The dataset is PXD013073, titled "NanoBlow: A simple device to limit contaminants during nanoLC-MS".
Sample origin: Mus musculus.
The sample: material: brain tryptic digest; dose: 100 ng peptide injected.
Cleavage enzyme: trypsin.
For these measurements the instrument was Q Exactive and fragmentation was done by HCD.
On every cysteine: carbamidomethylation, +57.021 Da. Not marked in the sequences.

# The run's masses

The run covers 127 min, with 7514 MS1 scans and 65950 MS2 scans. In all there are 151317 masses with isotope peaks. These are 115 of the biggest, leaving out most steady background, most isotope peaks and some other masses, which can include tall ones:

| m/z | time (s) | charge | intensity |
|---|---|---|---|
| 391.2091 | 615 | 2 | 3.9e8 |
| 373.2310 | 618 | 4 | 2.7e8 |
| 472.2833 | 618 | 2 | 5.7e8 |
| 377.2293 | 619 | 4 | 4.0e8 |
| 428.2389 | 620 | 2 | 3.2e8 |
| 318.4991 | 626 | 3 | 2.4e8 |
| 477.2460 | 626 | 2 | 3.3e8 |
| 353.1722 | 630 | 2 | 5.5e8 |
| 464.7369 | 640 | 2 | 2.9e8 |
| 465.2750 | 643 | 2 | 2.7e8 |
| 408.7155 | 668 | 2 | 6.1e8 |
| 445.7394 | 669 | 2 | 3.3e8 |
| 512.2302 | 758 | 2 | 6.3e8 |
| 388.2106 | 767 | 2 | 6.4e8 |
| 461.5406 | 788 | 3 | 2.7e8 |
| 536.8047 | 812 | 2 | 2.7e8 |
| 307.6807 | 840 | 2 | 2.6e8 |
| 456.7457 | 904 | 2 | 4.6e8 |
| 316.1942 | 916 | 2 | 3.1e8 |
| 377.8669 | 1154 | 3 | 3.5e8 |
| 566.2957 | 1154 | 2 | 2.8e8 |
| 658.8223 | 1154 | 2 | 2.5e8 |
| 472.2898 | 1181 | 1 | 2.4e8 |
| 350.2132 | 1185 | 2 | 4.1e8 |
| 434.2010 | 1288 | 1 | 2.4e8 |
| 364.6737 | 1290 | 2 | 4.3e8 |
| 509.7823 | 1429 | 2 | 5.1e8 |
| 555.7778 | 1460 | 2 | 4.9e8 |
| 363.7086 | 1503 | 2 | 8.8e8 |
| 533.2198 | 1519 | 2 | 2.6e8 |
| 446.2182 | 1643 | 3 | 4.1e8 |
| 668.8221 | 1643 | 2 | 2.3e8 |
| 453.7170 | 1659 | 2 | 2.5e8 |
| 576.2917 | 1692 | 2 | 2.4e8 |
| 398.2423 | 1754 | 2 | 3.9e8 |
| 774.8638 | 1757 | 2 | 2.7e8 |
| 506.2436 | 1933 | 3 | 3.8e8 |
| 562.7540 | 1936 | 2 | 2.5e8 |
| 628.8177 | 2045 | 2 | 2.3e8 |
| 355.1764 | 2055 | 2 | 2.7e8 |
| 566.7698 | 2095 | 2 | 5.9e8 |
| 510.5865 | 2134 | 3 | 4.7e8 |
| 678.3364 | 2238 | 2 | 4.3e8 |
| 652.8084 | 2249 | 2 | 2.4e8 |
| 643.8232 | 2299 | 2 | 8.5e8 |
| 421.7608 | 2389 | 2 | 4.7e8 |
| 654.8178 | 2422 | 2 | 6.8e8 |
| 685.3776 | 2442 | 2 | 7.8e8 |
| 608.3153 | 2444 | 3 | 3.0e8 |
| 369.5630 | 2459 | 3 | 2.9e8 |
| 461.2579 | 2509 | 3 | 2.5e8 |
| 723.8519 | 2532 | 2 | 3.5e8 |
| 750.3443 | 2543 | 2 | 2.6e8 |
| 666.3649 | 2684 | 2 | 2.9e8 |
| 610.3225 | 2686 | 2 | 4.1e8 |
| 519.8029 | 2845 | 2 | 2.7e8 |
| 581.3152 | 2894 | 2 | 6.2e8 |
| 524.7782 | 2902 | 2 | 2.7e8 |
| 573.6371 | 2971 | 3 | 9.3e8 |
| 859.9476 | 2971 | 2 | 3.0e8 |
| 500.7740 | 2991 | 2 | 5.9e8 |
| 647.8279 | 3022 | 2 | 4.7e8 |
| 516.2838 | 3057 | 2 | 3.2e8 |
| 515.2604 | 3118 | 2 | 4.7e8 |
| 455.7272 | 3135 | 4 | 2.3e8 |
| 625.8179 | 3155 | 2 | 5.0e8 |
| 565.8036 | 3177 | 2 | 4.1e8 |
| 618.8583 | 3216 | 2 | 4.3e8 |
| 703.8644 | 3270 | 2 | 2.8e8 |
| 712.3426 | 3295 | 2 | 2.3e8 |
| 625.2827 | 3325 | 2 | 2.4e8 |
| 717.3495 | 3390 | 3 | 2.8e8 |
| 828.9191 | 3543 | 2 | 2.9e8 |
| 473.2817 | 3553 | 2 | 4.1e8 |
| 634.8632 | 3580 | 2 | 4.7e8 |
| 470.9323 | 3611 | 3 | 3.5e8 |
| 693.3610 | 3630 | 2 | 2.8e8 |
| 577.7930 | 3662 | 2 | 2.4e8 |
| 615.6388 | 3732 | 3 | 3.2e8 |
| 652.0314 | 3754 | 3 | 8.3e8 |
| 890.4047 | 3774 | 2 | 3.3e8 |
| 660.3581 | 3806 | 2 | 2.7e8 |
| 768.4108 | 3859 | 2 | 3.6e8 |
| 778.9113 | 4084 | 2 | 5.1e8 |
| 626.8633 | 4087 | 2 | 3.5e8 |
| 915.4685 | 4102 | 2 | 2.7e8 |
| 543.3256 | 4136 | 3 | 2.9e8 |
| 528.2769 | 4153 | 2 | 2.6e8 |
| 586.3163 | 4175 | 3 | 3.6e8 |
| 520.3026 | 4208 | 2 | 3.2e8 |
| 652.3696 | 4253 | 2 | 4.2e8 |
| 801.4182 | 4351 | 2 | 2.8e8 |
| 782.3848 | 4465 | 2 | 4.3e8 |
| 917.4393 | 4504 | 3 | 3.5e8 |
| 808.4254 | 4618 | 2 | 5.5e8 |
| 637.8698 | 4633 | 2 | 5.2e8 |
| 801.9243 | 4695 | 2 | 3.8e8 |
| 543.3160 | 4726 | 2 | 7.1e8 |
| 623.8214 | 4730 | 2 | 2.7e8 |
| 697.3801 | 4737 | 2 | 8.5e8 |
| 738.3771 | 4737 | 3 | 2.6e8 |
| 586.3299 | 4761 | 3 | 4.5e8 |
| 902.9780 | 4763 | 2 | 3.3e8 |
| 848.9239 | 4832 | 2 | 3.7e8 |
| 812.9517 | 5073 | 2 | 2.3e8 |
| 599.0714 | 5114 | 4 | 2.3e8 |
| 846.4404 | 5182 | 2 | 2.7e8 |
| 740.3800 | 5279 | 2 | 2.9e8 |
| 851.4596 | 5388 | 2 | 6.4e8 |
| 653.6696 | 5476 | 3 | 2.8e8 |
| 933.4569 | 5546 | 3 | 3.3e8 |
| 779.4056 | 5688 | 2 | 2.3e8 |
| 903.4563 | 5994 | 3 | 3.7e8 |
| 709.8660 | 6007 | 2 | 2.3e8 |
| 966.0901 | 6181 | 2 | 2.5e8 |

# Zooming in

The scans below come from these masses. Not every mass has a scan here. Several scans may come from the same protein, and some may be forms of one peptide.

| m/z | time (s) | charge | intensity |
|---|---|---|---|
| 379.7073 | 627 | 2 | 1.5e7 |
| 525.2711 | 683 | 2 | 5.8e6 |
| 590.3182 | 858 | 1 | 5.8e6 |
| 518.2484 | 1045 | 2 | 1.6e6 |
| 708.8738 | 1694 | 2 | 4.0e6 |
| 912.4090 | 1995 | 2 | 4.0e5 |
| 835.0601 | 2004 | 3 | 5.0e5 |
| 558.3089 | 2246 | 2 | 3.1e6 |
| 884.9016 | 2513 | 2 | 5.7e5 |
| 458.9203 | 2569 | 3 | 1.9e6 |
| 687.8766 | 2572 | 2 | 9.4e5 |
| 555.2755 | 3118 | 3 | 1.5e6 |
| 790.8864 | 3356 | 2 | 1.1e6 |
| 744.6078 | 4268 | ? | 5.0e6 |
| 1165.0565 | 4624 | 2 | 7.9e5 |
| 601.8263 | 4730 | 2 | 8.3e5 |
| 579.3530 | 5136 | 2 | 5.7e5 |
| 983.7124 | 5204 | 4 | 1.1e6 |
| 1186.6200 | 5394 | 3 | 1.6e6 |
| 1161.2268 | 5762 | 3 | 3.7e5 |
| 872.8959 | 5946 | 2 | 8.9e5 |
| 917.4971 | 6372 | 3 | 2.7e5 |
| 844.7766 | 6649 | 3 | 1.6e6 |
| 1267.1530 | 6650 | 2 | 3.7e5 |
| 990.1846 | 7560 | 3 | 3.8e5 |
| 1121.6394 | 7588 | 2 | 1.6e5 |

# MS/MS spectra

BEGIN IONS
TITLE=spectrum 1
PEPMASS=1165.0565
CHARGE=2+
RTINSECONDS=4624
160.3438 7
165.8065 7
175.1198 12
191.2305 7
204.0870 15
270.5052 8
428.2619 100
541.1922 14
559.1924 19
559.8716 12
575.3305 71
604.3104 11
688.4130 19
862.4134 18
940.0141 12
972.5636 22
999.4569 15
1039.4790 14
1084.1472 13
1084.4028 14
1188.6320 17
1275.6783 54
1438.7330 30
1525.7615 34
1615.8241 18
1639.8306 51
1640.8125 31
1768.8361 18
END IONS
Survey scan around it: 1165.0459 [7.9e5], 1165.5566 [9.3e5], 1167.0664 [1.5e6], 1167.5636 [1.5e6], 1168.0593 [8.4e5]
Ranked matches:
* ESTDGSINSYSSEGNLIFPGVR [probable]
From: Regulating synaptic membrane exocytosis protein 1 (Rims1, Q99NE5)
Ions assigned:
y1: 175.12
y4: 428.26
b6-H2O: 559.19
y5: 575.33
y6: 688.41
y9: 972.56
y11: 1188.63
y12: 1275.68
y13: 1438.73
y14: 1525.76
y15: 1639.83

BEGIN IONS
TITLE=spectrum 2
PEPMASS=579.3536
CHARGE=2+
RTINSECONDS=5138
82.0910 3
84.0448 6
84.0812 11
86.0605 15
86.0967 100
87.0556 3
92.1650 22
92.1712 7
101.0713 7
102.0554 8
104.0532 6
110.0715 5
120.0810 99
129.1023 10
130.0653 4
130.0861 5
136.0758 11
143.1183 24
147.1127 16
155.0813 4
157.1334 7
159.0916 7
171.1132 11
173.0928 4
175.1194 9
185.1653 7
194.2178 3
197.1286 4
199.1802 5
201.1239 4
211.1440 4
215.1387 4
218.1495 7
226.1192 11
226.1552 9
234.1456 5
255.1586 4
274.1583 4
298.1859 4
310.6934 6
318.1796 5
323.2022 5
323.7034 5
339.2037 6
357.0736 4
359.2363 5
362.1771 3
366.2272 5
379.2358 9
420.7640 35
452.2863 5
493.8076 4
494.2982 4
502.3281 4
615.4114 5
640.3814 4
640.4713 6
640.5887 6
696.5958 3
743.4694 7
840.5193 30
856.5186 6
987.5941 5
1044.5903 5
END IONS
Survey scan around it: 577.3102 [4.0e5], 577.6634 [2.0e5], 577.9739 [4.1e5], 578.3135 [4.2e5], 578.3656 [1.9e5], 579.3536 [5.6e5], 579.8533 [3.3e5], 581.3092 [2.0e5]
Ranked matches:
* LGFPQILLEK [confident]
From: Rho GTPase-activating protein 39 (Arhgap39, P59281)
Ions assigned:
E-H2O immonium: 84.04
K-NH3 immonium: 84.08
L/I immonium: 86.10
Q immonium: 101.07
E immonium: 102.06
F immonium: 120.08
y1-H2O: 129.10
y1-NH3: 130.09
a2: 143.12
y1: 147.11
b2: 171.11
int. PQ: 226.12
b3: 318.18
int. PQI: 339.20
y7 2+: 420.76
int. PQIL: 452.29
y8 2+: 494.30
y4: 502.33
y5: 615.41
y6: 743.47
y7: 840.52
y8: 987.59

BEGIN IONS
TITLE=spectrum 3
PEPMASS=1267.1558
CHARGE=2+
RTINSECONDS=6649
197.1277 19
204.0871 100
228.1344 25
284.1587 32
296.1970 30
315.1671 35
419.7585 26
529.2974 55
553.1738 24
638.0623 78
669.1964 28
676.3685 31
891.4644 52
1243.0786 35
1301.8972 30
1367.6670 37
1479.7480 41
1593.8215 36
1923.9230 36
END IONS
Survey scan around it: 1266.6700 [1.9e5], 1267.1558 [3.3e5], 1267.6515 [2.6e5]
Ranked matches:
* NLSPVVSNELLEQ[Deamidated]AFSQFGPVEK [possible]
* NLSPVVSN[Deamidated]ELLEQAFSQFGPVEK [unlikely]
* NLSPVVSNELLEQAFSQFGPVEK isolated at M+1 [unlikely]
From: Paraspeckle component 1 (Pspc1, Q8R326)
Ions assigned (first sequence):
int. PV: 197.13
b2: 228.13
int. SPV: 284.16
int. PVV: 296.20
b3: 315.17
y5: 529.30
y6: 676.37
y8: 891.46
y12: 1367.67
y14: 1593.82
y17: 1923.92

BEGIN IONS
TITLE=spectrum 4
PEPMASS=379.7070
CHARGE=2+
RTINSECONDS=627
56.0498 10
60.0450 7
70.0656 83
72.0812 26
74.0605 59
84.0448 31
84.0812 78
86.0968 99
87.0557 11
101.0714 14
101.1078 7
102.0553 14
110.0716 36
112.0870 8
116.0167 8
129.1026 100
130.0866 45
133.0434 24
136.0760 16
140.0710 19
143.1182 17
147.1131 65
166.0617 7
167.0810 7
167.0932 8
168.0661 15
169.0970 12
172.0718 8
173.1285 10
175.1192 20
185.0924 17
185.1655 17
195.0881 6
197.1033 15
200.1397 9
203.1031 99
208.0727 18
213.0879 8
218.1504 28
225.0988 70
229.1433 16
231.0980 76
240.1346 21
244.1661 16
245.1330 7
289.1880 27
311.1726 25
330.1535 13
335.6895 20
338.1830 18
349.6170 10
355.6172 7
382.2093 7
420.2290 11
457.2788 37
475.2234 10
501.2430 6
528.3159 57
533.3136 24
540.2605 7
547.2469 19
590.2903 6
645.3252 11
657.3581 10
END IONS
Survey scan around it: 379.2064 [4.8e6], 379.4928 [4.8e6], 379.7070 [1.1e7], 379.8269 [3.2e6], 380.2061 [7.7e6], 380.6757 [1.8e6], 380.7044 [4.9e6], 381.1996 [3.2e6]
Ranked matches:
* TEAPAAAK [confident]
From: Vesicle-associated membrane protein-associated protein B (Vapb, Q9QY76)
Ions assigned:
P immonium: 70.07
a1: 74.06
E-H2O immonium: 84.04
K-NH3 immonium: 84.08
K immonium: 101.11
E immonium: 102.06
y1-H2O: 129.10
y1-NH3: 130.09
y1: 147.11
y2-H2O: 200.14
a2: 203.10
b2-H2O: 213.09
y2: 218.15
y5 2+: 229.14
b2: 231.10
int. APA: 240.13
y3: 289.19
int. APAA: 311.17
y5: 457.28
y6: 528.32
y7: 657.36

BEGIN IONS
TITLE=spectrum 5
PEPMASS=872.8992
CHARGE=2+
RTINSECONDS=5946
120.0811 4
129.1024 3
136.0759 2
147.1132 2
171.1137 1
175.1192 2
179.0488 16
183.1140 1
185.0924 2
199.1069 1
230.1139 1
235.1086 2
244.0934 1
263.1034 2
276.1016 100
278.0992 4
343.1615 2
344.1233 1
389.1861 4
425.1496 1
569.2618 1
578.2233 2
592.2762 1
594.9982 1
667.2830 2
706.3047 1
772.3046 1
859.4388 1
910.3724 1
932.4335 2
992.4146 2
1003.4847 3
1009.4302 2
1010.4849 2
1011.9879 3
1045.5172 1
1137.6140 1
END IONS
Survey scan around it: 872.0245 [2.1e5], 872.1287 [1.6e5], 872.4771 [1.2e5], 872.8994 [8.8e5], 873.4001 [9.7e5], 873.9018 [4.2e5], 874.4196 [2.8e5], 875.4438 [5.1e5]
Ranked matches:
* GM[Oxidation]YGIENEVFLSLPC [confident]
From: L-lactate dehydrogenase B chain (Ldhb, P16125)
Ions assigned:
F immonium: 120.08
Y immonium: 136.08
int. GI: 171.11
y1: 179.05
int. EN: 244.09
y2: 276.10
int. NEV: 343.16
y3: 389.19
b4: 425.15
b6: 667.28
b9: 1009.43

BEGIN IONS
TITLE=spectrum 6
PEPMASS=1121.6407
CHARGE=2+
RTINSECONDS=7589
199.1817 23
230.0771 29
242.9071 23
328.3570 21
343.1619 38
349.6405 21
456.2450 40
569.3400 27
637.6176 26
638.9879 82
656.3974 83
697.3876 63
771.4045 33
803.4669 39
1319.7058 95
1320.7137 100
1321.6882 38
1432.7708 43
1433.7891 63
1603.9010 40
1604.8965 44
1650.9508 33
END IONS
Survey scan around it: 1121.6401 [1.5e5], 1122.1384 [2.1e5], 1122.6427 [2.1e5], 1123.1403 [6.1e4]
Ranked matches:
* LIN[Deamidated]GGIAGLIGVTCVFPIDLAK [likely]
From: Mitochondrial glutamate carrier 1 (Slc25a22, Q9D6M3), if the peptide is right
Ions assigned:
a2: 199.18
int. N[Deamidated]GG: 230.08
int. IN[Deamidated]GG: 343.16
b5: 456.25
y6: 656.40
b8: 697.39
y7: 803.47
y12: 1319.71
y12 isotope: 1320.71

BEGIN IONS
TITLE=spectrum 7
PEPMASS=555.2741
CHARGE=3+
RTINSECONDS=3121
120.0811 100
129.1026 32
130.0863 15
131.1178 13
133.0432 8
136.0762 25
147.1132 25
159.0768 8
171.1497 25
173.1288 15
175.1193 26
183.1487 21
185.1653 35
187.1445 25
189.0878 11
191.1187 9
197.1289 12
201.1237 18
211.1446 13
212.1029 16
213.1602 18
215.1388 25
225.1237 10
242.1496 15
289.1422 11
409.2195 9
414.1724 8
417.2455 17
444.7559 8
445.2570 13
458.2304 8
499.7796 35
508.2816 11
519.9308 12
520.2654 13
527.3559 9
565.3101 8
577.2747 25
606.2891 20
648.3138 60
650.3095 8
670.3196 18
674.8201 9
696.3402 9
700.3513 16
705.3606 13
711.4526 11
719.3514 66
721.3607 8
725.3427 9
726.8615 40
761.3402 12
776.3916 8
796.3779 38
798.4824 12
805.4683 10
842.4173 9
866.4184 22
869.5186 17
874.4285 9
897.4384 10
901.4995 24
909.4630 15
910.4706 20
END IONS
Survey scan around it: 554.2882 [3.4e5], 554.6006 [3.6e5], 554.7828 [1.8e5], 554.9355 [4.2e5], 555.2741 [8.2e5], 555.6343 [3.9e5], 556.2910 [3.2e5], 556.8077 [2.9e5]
Ranked matches:
* LTTEEKPCKCEIR [probable]
From: Zinc finger protein 457 (Zfp457, A0A286YD11)
Ions assigned:
C(cam) immonium: 133.04
y1: 175.12
a2: 187.14
b2-H2O: 197.13
b2: 215.14
y4 2+: 289.14
y3: 417.25
y4: 577.27
y10 2+: 674.82
y11 2+: 725.34

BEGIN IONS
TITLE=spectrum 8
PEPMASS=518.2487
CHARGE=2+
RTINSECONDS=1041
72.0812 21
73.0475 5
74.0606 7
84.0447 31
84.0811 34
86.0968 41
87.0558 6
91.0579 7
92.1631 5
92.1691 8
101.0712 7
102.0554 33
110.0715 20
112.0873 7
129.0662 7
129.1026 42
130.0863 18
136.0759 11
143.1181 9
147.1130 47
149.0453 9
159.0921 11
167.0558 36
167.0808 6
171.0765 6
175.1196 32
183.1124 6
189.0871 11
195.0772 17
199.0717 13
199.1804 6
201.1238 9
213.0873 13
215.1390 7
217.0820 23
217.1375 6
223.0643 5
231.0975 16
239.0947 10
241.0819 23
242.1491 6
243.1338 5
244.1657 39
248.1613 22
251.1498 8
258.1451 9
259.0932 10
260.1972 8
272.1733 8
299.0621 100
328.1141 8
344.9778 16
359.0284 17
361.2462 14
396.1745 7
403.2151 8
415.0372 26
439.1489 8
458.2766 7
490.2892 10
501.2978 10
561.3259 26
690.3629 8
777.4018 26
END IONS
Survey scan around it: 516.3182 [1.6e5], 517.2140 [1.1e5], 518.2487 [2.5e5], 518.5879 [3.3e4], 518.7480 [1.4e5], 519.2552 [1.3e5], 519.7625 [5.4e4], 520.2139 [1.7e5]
Ranked matches:
* EESEAELTK [confident]
From: Protein piccolo (Pclo, Q9QYX7)
Ions assigned:
T immonium: 74.06
E-H2O immonium: 84.04
K-NH3 immonium: 84.08
L/I immonium: 86.10
a1: 102.06
y1-H2O: 129.10
y1-NH3: 130.09
y1: 147.11
a2: 231.10
b2-H2O: 241.08
y2: 248.16
b2: 259.09
b3-H2O: 328.11
y3: 361.25
y4: 490.29
y5: 561.33
y6: 690.36
y7: 777.40

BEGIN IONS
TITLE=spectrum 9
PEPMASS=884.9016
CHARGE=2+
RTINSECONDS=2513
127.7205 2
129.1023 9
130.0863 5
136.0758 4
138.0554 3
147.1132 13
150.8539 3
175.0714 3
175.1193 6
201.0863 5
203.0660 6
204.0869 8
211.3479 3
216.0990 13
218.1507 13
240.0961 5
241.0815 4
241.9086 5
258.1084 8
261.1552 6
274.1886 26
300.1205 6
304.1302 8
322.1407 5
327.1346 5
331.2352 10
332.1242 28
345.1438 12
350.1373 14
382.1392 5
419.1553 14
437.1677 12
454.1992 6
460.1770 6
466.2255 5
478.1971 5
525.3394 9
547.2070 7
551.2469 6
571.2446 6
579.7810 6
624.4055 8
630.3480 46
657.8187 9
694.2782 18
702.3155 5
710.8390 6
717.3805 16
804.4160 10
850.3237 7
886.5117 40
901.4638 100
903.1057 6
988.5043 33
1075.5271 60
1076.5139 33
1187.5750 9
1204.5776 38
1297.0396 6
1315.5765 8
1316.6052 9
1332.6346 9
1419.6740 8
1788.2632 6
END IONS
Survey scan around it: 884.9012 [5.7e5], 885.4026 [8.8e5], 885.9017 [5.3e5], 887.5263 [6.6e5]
Ranked matches:
* DSFSQESSPSSPSDLAK [confident]
From: Protein piccolo (Pclo, Q9QYX7)
Ions assigned:
y1-H2O: 129.10
y1-NH3: 130.09
y1: 147.11
a2: 175.07
b2: 203.07
int. SQ: 216.10
y2: 218.15
int. QE: 258.11
int. PSD: 300.12
a3: 322.14
y3: 331.24
b3-H2O: 332.12
int. SQE: 345.14
b3: 350.14
b4-H2O: 419.16
b4: 437.17
b5-H2O: 547.21
y6: 630.35
y13-H2O 2+: 657.82
b6: 694.28
y7: 717.38
y8: 804.42
b8-H2O: 850.32
y9: 901.46
y10: 988.50
y11: 1075.53
y12: 1204.58
y13: 1332.63
y14: 1419.67

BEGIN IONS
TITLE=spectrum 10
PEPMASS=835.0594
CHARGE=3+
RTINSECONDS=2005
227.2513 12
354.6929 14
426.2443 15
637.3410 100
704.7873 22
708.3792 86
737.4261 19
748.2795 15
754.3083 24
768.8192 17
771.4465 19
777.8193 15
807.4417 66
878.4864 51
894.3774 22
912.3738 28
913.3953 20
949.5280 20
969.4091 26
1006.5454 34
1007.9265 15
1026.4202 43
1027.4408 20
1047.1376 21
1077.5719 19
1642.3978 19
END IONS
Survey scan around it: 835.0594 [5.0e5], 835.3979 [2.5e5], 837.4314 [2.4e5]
Ranked matches:
* HGEASSANSAGGPTSDAGAAVAPNPGPR [probable]
From: Transmembrane and coiled-coil domains protein 2 (Tmcc2, Q80W04)
Ions assigned:
y7 2+: 354.69
y4: 426.24
y6: 637.34
b16-H2O 2+: 704.79
y7: 708.38
b8: 754.31
b18-H2O 2+: 768.82
b18 2+: 777.82
y8: 807.44
y9: 878.49
b10-H2O: 894.38
b10: 912.37
y10: 949.53
b11: 969.41
y11: 1006.55
b12: 1026.42
y12: 1077.57

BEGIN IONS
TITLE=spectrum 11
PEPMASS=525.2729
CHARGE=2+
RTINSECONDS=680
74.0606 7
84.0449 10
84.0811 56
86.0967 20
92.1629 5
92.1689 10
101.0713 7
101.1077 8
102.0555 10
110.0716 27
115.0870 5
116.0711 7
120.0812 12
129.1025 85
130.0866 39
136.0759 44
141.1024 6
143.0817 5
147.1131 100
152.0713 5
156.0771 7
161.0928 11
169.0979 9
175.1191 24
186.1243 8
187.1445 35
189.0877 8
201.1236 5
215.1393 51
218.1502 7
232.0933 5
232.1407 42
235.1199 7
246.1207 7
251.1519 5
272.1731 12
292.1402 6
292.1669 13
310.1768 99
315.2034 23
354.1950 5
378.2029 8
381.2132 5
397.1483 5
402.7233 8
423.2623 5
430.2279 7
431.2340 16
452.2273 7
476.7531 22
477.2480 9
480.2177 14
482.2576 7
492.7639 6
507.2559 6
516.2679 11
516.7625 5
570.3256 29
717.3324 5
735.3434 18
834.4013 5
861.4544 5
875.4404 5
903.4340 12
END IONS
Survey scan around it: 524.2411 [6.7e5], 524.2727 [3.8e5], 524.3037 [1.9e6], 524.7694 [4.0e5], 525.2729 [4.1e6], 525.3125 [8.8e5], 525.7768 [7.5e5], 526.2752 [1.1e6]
Ranked matches:
* STGPHPSAPAK [confident]
From: Protein piccolo (Pclo, Q9QYX7)
Ions assigned:
T immonium: 74.06
K-NH3 immonium: 84.08
K immonium: 101.11
H immonium: 110.07
y1-H2O: 129.10
y1-NH3: 130.09
y1: 147.11
a2: 161.09
b2: 189.09
y2-NH3: 201.12
y2: 218.15
int. GPH: 292.14
y3: 315.20
y7 2+: 354.20
y8 2+: 402.72
y9 2+: 431.23
a5: 452.23
b5: 480.22
prec-H2O 2+: 516.27
prec-NH3 2+: 516.76
y6: 570.33
b8-H2O: 717.33
b8: 735.34
y9: 861.45
a10: 875.44
b10: 903.43

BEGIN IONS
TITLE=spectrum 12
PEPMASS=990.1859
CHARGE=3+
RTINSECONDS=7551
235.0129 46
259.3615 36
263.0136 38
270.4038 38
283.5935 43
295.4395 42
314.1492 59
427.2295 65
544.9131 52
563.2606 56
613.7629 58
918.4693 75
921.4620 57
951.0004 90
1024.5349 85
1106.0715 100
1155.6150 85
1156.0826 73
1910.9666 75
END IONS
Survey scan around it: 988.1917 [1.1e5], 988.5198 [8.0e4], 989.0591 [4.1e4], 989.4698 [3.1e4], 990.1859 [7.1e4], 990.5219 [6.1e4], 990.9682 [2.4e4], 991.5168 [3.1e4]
Ranked matches:
* DVPFSIVYFPLFAN[Deamidated]LNQLGRPSSEEK [unlikely]
* DVPFSIVYFPLFANLN[Deamidated]QLGRPSSEEK [unlikely]
* DVPFSIVYFPLFANLNQ[Deamidated]LGRPSSEEK [unlikely]
Localization is not certain.
From: Mitochondrial glutamate carrier 1 (Slc25a22, Q9D6M3), if the peptide is right
Ions assigned (first sequence):
b8: 921.46
y17 2+: 951.00
y18 2+: 1024.53
y19 2+: 1106.07

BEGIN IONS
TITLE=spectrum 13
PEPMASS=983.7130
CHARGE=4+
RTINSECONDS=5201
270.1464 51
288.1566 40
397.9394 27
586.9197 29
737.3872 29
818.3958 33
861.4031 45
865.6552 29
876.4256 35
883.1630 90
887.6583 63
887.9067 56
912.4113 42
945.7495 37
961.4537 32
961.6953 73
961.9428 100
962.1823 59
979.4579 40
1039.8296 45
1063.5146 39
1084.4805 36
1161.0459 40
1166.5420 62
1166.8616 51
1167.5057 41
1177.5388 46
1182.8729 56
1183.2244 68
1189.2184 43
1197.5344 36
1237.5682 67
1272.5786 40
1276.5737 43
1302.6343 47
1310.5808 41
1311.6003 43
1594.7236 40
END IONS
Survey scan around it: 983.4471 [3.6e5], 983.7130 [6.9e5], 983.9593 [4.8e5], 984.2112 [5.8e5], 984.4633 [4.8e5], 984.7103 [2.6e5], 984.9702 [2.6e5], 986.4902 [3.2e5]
Ranked matches:
* DYFGAHTYELLTKPGEFIHTNWTGHGGSVSSSSYNA isolated at M+1 [unlikely]
* DYFGAHTYELLTKPGEFIHTN[Deamidated]WTGHGGSVSSSSYNA [unlikely]
Deamidation and a 13C precursor both add about 1 Da.
From: 6-phosphogluconate dehydrogenase, decarboxylating (Pgd, Q9DCD0), if the peptide is right
Ions assigned (first sequence):
b28 3+: 1039.83
b20 2+: 1161.05
b10: 1197.53
y35 3+: 1272.58
b22-NH3 2+: 1302.63
b11: 1310.58

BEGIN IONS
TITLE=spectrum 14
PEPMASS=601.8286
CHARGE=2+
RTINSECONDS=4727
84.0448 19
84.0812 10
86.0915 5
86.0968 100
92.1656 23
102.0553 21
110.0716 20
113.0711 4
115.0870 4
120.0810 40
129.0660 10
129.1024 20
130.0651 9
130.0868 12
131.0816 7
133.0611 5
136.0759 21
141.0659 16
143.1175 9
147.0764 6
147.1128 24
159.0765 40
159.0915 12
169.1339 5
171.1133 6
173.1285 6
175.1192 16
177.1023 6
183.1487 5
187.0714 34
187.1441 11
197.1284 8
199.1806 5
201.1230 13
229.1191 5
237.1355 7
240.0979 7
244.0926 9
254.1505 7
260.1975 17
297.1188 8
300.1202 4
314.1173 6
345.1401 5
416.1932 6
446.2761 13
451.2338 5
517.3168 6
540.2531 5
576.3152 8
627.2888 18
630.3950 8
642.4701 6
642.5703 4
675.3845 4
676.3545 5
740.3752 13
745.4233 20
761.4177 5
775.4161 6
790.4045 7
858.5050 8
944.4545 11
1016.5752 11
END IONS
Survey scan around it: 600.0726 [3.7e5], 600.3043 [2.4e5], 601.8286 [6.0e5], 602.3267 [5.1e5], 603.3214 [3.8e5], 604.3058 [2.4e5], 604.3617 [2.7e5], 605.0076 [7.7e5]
Ranked matches:
* GEGTLDLAWLK [confident]
From: Plexin-A4 (Plxna4, Q80UG2)
Ions assigned:
E-H2O immonium: 84.04
K-NH3 immonium: 84.08
L/I immonium: 86.10
E immonium: 102.06
y1-H2O: 129.10
y1-NH3: 130.09
y1: 147.11
a2: 159.08
W immonium: 159.09
b2: 187.07
b3: 244.09
y2: 260.20
b4: 345.14
y3: 446.28
y4: 517.32
y5: 630.40
y6: 745.42
y7: 858.51
y9: 1016.58

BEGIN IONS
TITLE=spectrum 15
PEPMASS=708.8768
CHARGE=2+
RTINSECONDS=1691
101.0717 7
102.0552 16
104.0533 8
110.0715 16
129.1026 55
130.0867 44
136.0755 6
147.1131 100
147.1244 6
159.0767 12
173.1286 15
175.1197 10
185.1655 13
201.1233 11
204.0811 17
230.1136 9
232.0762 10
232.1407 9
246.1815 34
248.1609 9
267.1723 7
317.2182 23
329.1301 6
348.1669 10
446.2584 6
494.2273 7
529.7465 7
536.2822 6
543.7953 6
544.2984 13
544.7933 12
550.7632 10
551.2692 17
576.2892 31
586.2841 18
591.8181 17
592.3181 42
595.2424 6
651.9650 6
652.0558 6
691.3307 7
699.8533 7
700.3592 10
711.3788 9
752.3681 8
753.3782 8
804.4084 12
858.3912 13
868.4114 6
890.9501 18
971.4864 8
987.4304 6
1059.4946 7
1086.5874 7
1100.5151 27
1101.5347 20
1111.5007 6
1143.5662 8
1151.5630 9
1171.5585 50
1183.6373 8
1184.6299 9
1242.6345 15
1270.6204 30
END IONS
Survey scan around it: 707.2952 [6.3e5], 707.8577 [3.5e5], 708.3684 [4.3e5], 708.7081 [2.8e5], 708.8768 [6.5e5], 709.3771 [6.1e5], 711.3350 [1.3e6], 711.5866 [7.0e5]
Ranked matches:
* RTM[Oxidation]SSRVHEAVK [possible]
From: Probable phospholipid-transporting ATPase IIA (Atp9a, O70228), if the peptide is right
Ions assigned:
E immonium: 102.06
M immonium: 104.05
H immonium: 110.07
y1-H2O: 129.10
y1-NH3: 130.09
y1: 147.11
y2: 246.18
y3: 317.22
y4: 446.26
b9 2+: 550.76
b10 2+: 586.28
prec-H2O 2+: 699.85
prec-NH3 2+: 700.36
b8: 971.49
b9: 1100.52
a10: 1143.57
b10: 1171.56
y11-H2O: 1242.63
b11: 1270.62

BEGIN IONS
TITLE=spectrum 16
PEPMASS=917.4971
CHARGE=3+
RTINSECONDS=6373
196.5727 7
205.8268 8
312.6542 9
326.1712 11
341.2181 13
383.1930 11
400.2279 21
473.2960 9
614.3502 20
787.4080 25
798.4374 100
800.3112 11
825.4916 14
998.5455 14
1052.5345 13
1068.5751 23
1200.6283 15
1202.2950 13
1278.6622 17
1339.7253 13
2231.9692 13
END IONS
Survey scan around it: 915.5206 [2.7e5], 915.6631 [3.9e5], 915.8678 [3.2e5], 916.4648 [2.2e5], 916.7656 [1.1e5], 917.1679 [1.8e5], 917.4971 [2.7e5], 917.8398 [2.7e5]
Ranked matches:
* AILGPM[Oxidation]LLDQPLDGVTTSLPSPEQLK isolated at M+1 [probable]
From: 1-phosphatidylinositol 4,5-bisphosphate phosphodiesterase delta-1 (Plcd1, Q8R3B1)
Ions assigned:
int. PLD: 326.17
int. PLDG: 383.19
y5: 614.35
y7: 798.44
b8: 825.49
y9: 998.55
b10: 1068.58
y11: 1200.63
y25 2+: 1339.73

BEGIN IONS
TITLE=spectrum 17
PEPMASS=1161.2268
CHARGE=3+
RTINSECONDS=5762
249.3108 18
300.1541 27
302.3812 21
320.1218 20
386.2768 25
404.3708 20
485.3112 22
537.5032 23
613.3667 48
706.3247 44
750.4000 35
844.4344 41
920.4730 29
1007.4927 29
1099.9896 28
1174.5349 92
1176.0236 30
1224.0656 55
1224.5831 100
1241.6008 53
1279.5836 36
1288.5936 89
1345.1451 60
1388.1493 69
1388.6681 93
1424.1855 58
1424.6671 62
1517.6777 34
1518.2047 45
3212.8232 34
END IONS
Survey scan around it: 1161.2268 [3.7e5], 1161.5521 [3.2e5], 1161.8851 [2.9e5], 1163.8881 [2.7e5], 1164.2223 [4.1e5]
Ranked matches:
* IADFGMASLQ[Deamidated]VGDSLLETSCGSPHYACPEVIR [probable]
From: Serine/threonine-protein kinase BRSK2 (Brsk2, Q69Z98)
Ions assigned:
b3: 300.15
int. DFG: 320.12
y5: 613.37
b7: 706.32
y7: 844.43
y8: 1007.49
y21 2+: 1174.53
y22 2+: 1224.07
y10-NH3: 1224.58
y10: 1241.60
y23-H2O 2+: 1279.58
y23 2+: 1288.59
y24 2+: 1345.15
y25 2+: 1388.67
y26 2+: 1424.19
y28 2+: 1518.20

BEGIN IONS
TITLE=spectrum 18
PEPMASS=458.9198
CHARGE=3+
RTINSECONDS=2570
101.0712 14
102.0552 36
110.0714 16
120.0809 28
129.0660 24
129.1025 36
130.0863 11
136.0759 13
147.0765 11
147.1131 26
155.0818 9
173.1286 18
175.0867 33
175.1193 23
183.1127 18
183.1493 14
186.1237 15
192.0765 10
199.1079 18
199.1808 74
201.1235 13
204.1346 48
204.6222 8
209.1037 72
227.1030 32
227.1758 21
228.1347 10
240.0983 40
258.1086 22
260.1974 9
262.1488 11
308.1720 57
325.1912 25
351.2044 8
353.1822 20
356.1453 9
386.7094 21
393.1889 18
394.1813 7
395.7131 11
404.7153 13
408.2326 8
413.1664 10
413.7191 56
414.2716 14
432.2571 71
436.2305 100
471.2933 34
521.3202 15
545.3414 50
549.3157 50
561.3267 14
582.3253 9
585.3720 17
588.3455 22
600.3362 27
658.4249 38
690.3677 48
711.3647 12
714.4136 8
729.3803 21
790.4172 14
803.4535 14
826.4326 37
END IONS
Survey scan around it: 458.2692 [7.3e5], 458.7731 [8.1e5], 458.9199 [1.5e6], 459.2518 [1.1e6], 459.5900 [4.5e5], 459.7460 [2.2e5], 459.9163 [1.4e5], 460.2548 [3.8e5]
Ranked matches:
* AHVQIPEEGPIGK [confident]
From: Protein piccolo (Pclo, Q9QYX7)
Ions assigned:
Q immonium: 101.07
E immonium: 102.06
H immonium: 110.07
y1-H2O: 129.10
y1-NH3: 130.09
y1: 147.11
y2-H2O: 186.12
y2: 204.13
b2: 209.10
b3: 308.17
int. PEE: 356.15
y8-H2O 2+: 404.72
int. PEEG: 413.17
y8 2+: 413.72
y4: 414.27
b4: 436.23
y5: 471.29
a5: 521.32
b5: 549.32
y6-H2O: 582.33
y6: 600.34
y7-H2O: 711.36
y7: 729.38
y8: 826.43

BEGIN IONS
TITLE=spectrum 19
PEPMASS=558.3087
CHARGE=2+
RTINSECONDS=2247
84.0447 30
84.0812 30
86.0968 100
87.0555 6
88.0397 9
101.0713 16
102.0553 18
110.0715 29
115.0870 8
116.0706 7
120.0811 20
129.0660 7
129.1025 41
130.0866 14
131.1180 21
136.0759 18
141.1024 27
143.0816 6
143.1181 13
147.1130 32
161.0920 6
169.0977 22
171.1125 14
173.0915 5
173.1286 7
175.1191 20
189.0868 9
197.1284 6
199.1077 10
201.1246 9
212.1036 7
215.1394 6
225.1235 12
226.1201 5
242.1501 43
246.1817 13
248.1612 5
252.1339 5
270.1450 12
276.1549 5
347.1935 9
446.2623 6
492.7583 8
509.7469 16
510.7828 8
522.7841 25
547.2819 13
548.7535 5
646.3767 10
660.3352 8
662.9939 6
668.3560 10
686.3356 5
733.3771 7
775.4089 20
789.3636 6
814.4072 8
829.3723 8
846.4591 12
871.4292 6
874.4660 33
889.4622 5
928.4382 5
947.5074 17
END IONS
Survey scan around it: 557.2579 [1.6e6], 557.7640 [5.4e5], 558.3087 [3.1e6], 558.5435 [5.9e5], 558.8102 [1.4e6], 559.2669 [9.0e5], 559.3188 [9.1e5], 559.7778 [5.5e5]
Ranked matches:
* APTAESLVAEK [confident]
From: IQ motif and SEC7 domain-containing protein 3 (Iqsec3, Q3TES0)
Ions assigned:
E-H2O immonium: 84.04
K-NH3 immonium: 84.08
L/I immonium: 86.10
E immonium: 102.06
y1-H2O: 129.10
y1-NH3: 130.09
a2: 141.10
y1: 147.11
b2: 169.10
a3: 242.15
b3-H2O: 252.13
b3: 270.15
y2: 276.15
y3: 347.19
y4: 446.26
y10 2+: 522.78
y6: 646.38
y8: 846.46
y9: 947.51

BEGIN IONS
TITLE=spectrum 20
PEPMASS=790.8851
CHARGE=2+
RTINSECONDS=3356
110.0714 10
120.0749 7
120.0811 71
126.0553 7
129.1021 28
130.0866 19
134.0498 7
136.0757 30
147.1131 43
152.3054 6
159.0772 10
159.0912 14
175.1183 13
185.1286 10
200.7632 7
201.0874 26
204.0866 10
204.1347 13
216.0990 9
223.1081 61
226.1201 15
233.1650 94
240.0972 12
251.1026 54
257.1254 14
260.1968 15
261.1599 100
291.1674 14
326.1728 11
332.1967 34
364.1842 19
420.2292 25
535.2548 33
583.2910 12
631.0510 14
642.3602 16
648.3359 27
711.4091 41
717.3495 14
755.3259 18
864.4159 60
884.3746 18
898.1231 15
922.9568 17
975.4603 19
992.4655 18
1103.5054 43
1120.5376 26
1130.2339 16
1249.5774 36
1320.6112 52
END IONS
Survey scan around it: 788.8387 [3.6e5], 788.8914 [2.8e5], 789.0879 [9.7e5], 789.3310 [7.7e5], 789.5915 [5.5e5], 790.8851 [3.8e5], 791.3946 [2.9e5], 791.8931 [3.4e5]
Ranked matches:
* FLAEQQSEIDCLK [confident]
From: Nucleoprotein TPR (Tpr, F6ZDS4)
Ions assigned:
F immonium: 120.08
y1-H2O: 129.10
y1-NH3: 130.09
y1: 147.11
int. LA: 185.13
int. AE: 201.09
int. QS: 216.10
a2: 233.17
int. QQ: 257.13
y2: 260.20
b2: 261.16
b3: 332.20
y3: 420.23
y4: 535.25
y5: 648.34
b6: 717.35
y7: 864.42
y8-NH3: 975.46
y8: 992.47
y9-NH3: 1103.51
y9: 1120.54
y10: 1249.58
y11: 1320.61

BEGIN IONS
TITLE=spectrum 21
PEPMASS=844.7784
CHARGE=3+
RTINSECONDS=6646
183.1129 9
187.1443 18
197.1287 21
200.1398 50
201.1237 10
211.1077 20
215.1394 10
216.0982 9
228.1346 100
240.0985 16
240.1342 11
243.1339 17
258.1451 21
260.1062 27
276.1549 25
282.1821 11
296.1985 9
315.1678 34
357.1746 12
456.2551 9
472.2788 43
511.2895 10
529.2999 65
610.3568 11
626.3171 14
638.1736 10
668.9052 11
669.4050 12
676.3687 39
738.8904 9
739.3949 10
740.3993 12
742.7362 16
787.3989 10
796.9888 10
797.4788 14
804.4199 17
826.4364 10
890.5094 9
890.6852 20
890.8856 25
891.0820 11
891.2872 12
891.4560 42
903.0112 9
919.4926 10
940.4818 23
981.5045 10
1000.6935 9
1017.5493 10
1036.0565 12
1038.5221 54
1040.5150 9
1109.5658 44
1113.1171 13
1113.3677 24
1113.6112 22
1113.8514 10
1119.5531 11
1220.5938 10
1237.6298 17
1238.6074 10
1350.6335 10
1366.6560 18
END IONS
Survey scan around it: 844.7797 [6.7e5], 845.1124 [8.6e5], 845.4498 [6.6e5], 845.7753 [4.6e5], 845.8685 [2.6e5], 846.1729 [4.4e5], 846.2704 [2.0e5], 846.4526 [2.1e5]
Ranked matches:
* NLSPVVSNELLEQAFSQFGPVEK [confident]
From: Paraspeckle component 1 (Pspc1, Q8R326)
Ions assigned:
int. LS-H2O: 183.11
int. PV: 197.13
a2: 200.14
int. LS: 201.12
b2-NH3: 211.11
int. EL-CO: 215.14
int. SQ: 216.10
b2: 228.13
int. EL: 243.13
y2-H2O: 258.15
y2: 276.15
int. PVV: 296.20
b3: 315.17
y4: 472.28
b5: 511.29
y5: 529.30
b6: 610.36
int. PVVSNE: 626.32
y6: 676.37
y7-NH3: 787.40
y7: 804.42
y8: 891.46
b9: 940.48
y9: 1038.52
y10: 1109.57
y11-NH3: 1220.59
y11: 1237.63
y12: 1366.66

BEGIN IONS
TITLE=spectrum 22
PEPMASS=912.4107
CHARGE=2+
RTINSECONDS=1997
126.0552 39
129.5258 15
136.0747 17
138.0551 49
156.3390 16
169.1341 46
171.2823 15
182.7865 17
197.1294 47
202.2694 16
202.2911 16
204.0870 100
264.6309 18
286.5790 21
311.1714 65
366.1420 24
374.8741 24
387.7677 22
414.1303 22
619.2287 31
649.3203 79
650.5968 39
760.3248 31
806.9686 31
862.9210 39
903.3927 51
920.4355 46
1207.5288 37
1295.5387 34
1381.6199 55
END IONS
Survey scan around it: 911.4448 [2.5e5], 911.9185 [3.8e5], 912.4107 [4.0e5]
Ranked matches: not identified

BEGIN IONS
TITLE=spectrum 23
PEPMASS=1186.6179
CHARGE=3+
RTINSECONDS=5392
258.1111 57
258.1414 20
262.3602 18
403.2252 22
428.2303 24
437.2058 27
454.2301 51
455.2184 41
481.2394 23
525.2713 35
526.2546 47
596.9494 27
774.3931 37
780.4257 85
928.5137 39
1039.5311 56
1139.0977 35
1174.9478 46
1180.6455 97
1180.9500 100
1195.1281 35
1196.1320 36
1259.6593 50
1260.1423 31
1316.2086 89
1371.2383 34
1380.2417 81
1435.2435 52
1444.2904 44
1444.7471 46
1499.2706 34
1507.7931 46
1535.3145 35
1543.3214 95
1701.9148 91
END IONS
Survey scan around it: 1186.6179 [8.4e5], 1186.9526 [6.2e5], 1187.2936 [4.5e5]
Ranked matches:
* QETLAQQQLQLEQIQQLQQ[Deamidated]QLHQQLEEQK [unlikely]
* QETLAQQQLQLEQIQQ[Deamidated]LQQQLHQQLEEQK [unlikely]
* QETLAQQQLQLEQIQ[Deamidated]QLQQQLHQQLEEQK [unlikely]
* QETLAQQQLQLEQIQQLQ[Deamidated]QQLHQQLEEQK [unlikely]
Localization is not certain.
From: Protein piccolo (Pclo, Q9QYX7), if the peptide is right
Ions assigned (first sequence):
b2: 258.11
y2-NH3: 258.14
b4-H2O: 454.23
b4-NH3: 455.22
b5-H2O: 525.27
b5-NH3: 526.25
y6: 774.39
y8: 1039.53
y18 2+: 1139.10
prec-H2O 3+: 1180.65
prec-NH3 3+: 1180.95
y20 2+: 1259.66
y21 2+: 1316.21
y22-H2O 2+: 1371.24
y22 2+: 1380.24
y23-H2O 2+: 1435.24
y23 2+: 1444.29
y24-H2O 2+: 1499.27
y25-NH3 2+: 1535.31

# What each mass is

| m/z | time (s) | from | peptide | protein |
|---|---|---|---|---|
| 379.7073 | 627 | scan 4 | TEAPAAAK | Vapb |
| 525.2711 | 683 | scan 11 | STGPHPSAPAK | Pclo |
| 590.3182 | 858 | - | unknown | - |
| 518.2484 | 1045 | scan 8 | EESEAELTK | Pclo |
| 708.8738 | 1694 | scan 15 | RTM[Oxidation]SSRVHEAVK (uncertain) | Atp9a, if the peptide is right |
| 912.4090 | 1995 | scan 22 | unknown | - |
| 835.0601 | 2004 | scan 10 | HGEASSANSAGGPTSDAGAAVAPNPGPR | Tmcc2 |
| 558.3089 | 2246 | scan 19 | APTAESLVAEK | Iqsec3 |
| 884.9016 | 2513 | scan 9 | DSFSQESSPSSPSDLAK | Pclo |
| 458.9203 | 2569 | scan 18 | AHVQIPEEGPIGK | Pclo |
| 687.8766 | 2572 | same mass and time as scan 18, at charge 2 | AHVQIPEEGPIGK | Pclo |
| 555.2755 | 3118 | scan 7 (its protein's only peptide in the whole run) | LTTEEKPCKCEIR | Zfp457 (rests on one peptide) |
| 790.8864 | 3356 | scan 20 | FLAEQQSEIDCLK | Tpr |
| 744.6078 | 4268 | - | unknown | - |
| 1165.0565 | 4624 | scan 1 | ESTDGSINSYSSEGNLIFPGVR | Rims1 |
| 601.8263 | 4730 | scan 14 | GEGTLDLAWLK | Plxna4 |
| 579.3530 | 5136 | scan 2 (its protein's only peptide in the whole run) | LGFPQILLEK | Arhgap39 (rests on one peptide) |
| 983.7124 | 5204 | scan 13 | DYFGAHTYELLTKPGEFIHTNWTGHGGSVSSSSYNA isolated at M+1 (only a guess) | Pgd, if the peptide is right |
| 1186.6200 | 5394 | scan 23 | QETLAQQQLQLEQIQQLQQ[Deamidated]QLHQQLEEQK (only a guess) | Pclo, if the peptide is right |
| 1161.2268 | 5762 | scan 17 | IADFGMASLQ[Deamidated]VGDSLLETSCGSPHYACPEVIR | Brsk2 |
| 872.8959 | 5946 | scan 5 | GM[Oxidation]YGIENEVFLSLPC | Ldhb |
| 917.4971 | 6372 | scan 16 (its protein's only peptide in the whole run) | AILGPM[Oxidation]LLDQPLDGVTTSLPSPEQLK isolated at M+1 | Plcd1 (rests on one peptide) |
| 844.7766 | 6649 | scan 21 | NLSPVVSNELLEQAFSQFGPVEK | Pspc1 |
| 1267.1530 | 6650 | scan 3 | NLSPVVSNELLEQ[Deamidated]AFSQFGPVEK (modification uncertain) | Pspc1 |
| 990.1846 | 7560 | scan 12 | DVPFSIVYFPLFAN[Deamidated]LNQLGRPSSEEK (only a guess) | Slc25a22, if the peptide is right |
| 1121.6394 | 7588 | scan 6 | LIN[Deamidated]GGIAGLIGVTCVFPIDLAK (uncertain) | Slc25a22, if the peptide is right |

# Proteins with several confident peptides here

- Scans 8, 9, 11 and 18: 4 peptides of Protein piccolo (Pclo, Q9QYX7). These scans cover residues 920-930, 1204-1216, 1331-1347 and 2258-2266 of its 5068 residues. Scan 23 may belong here too.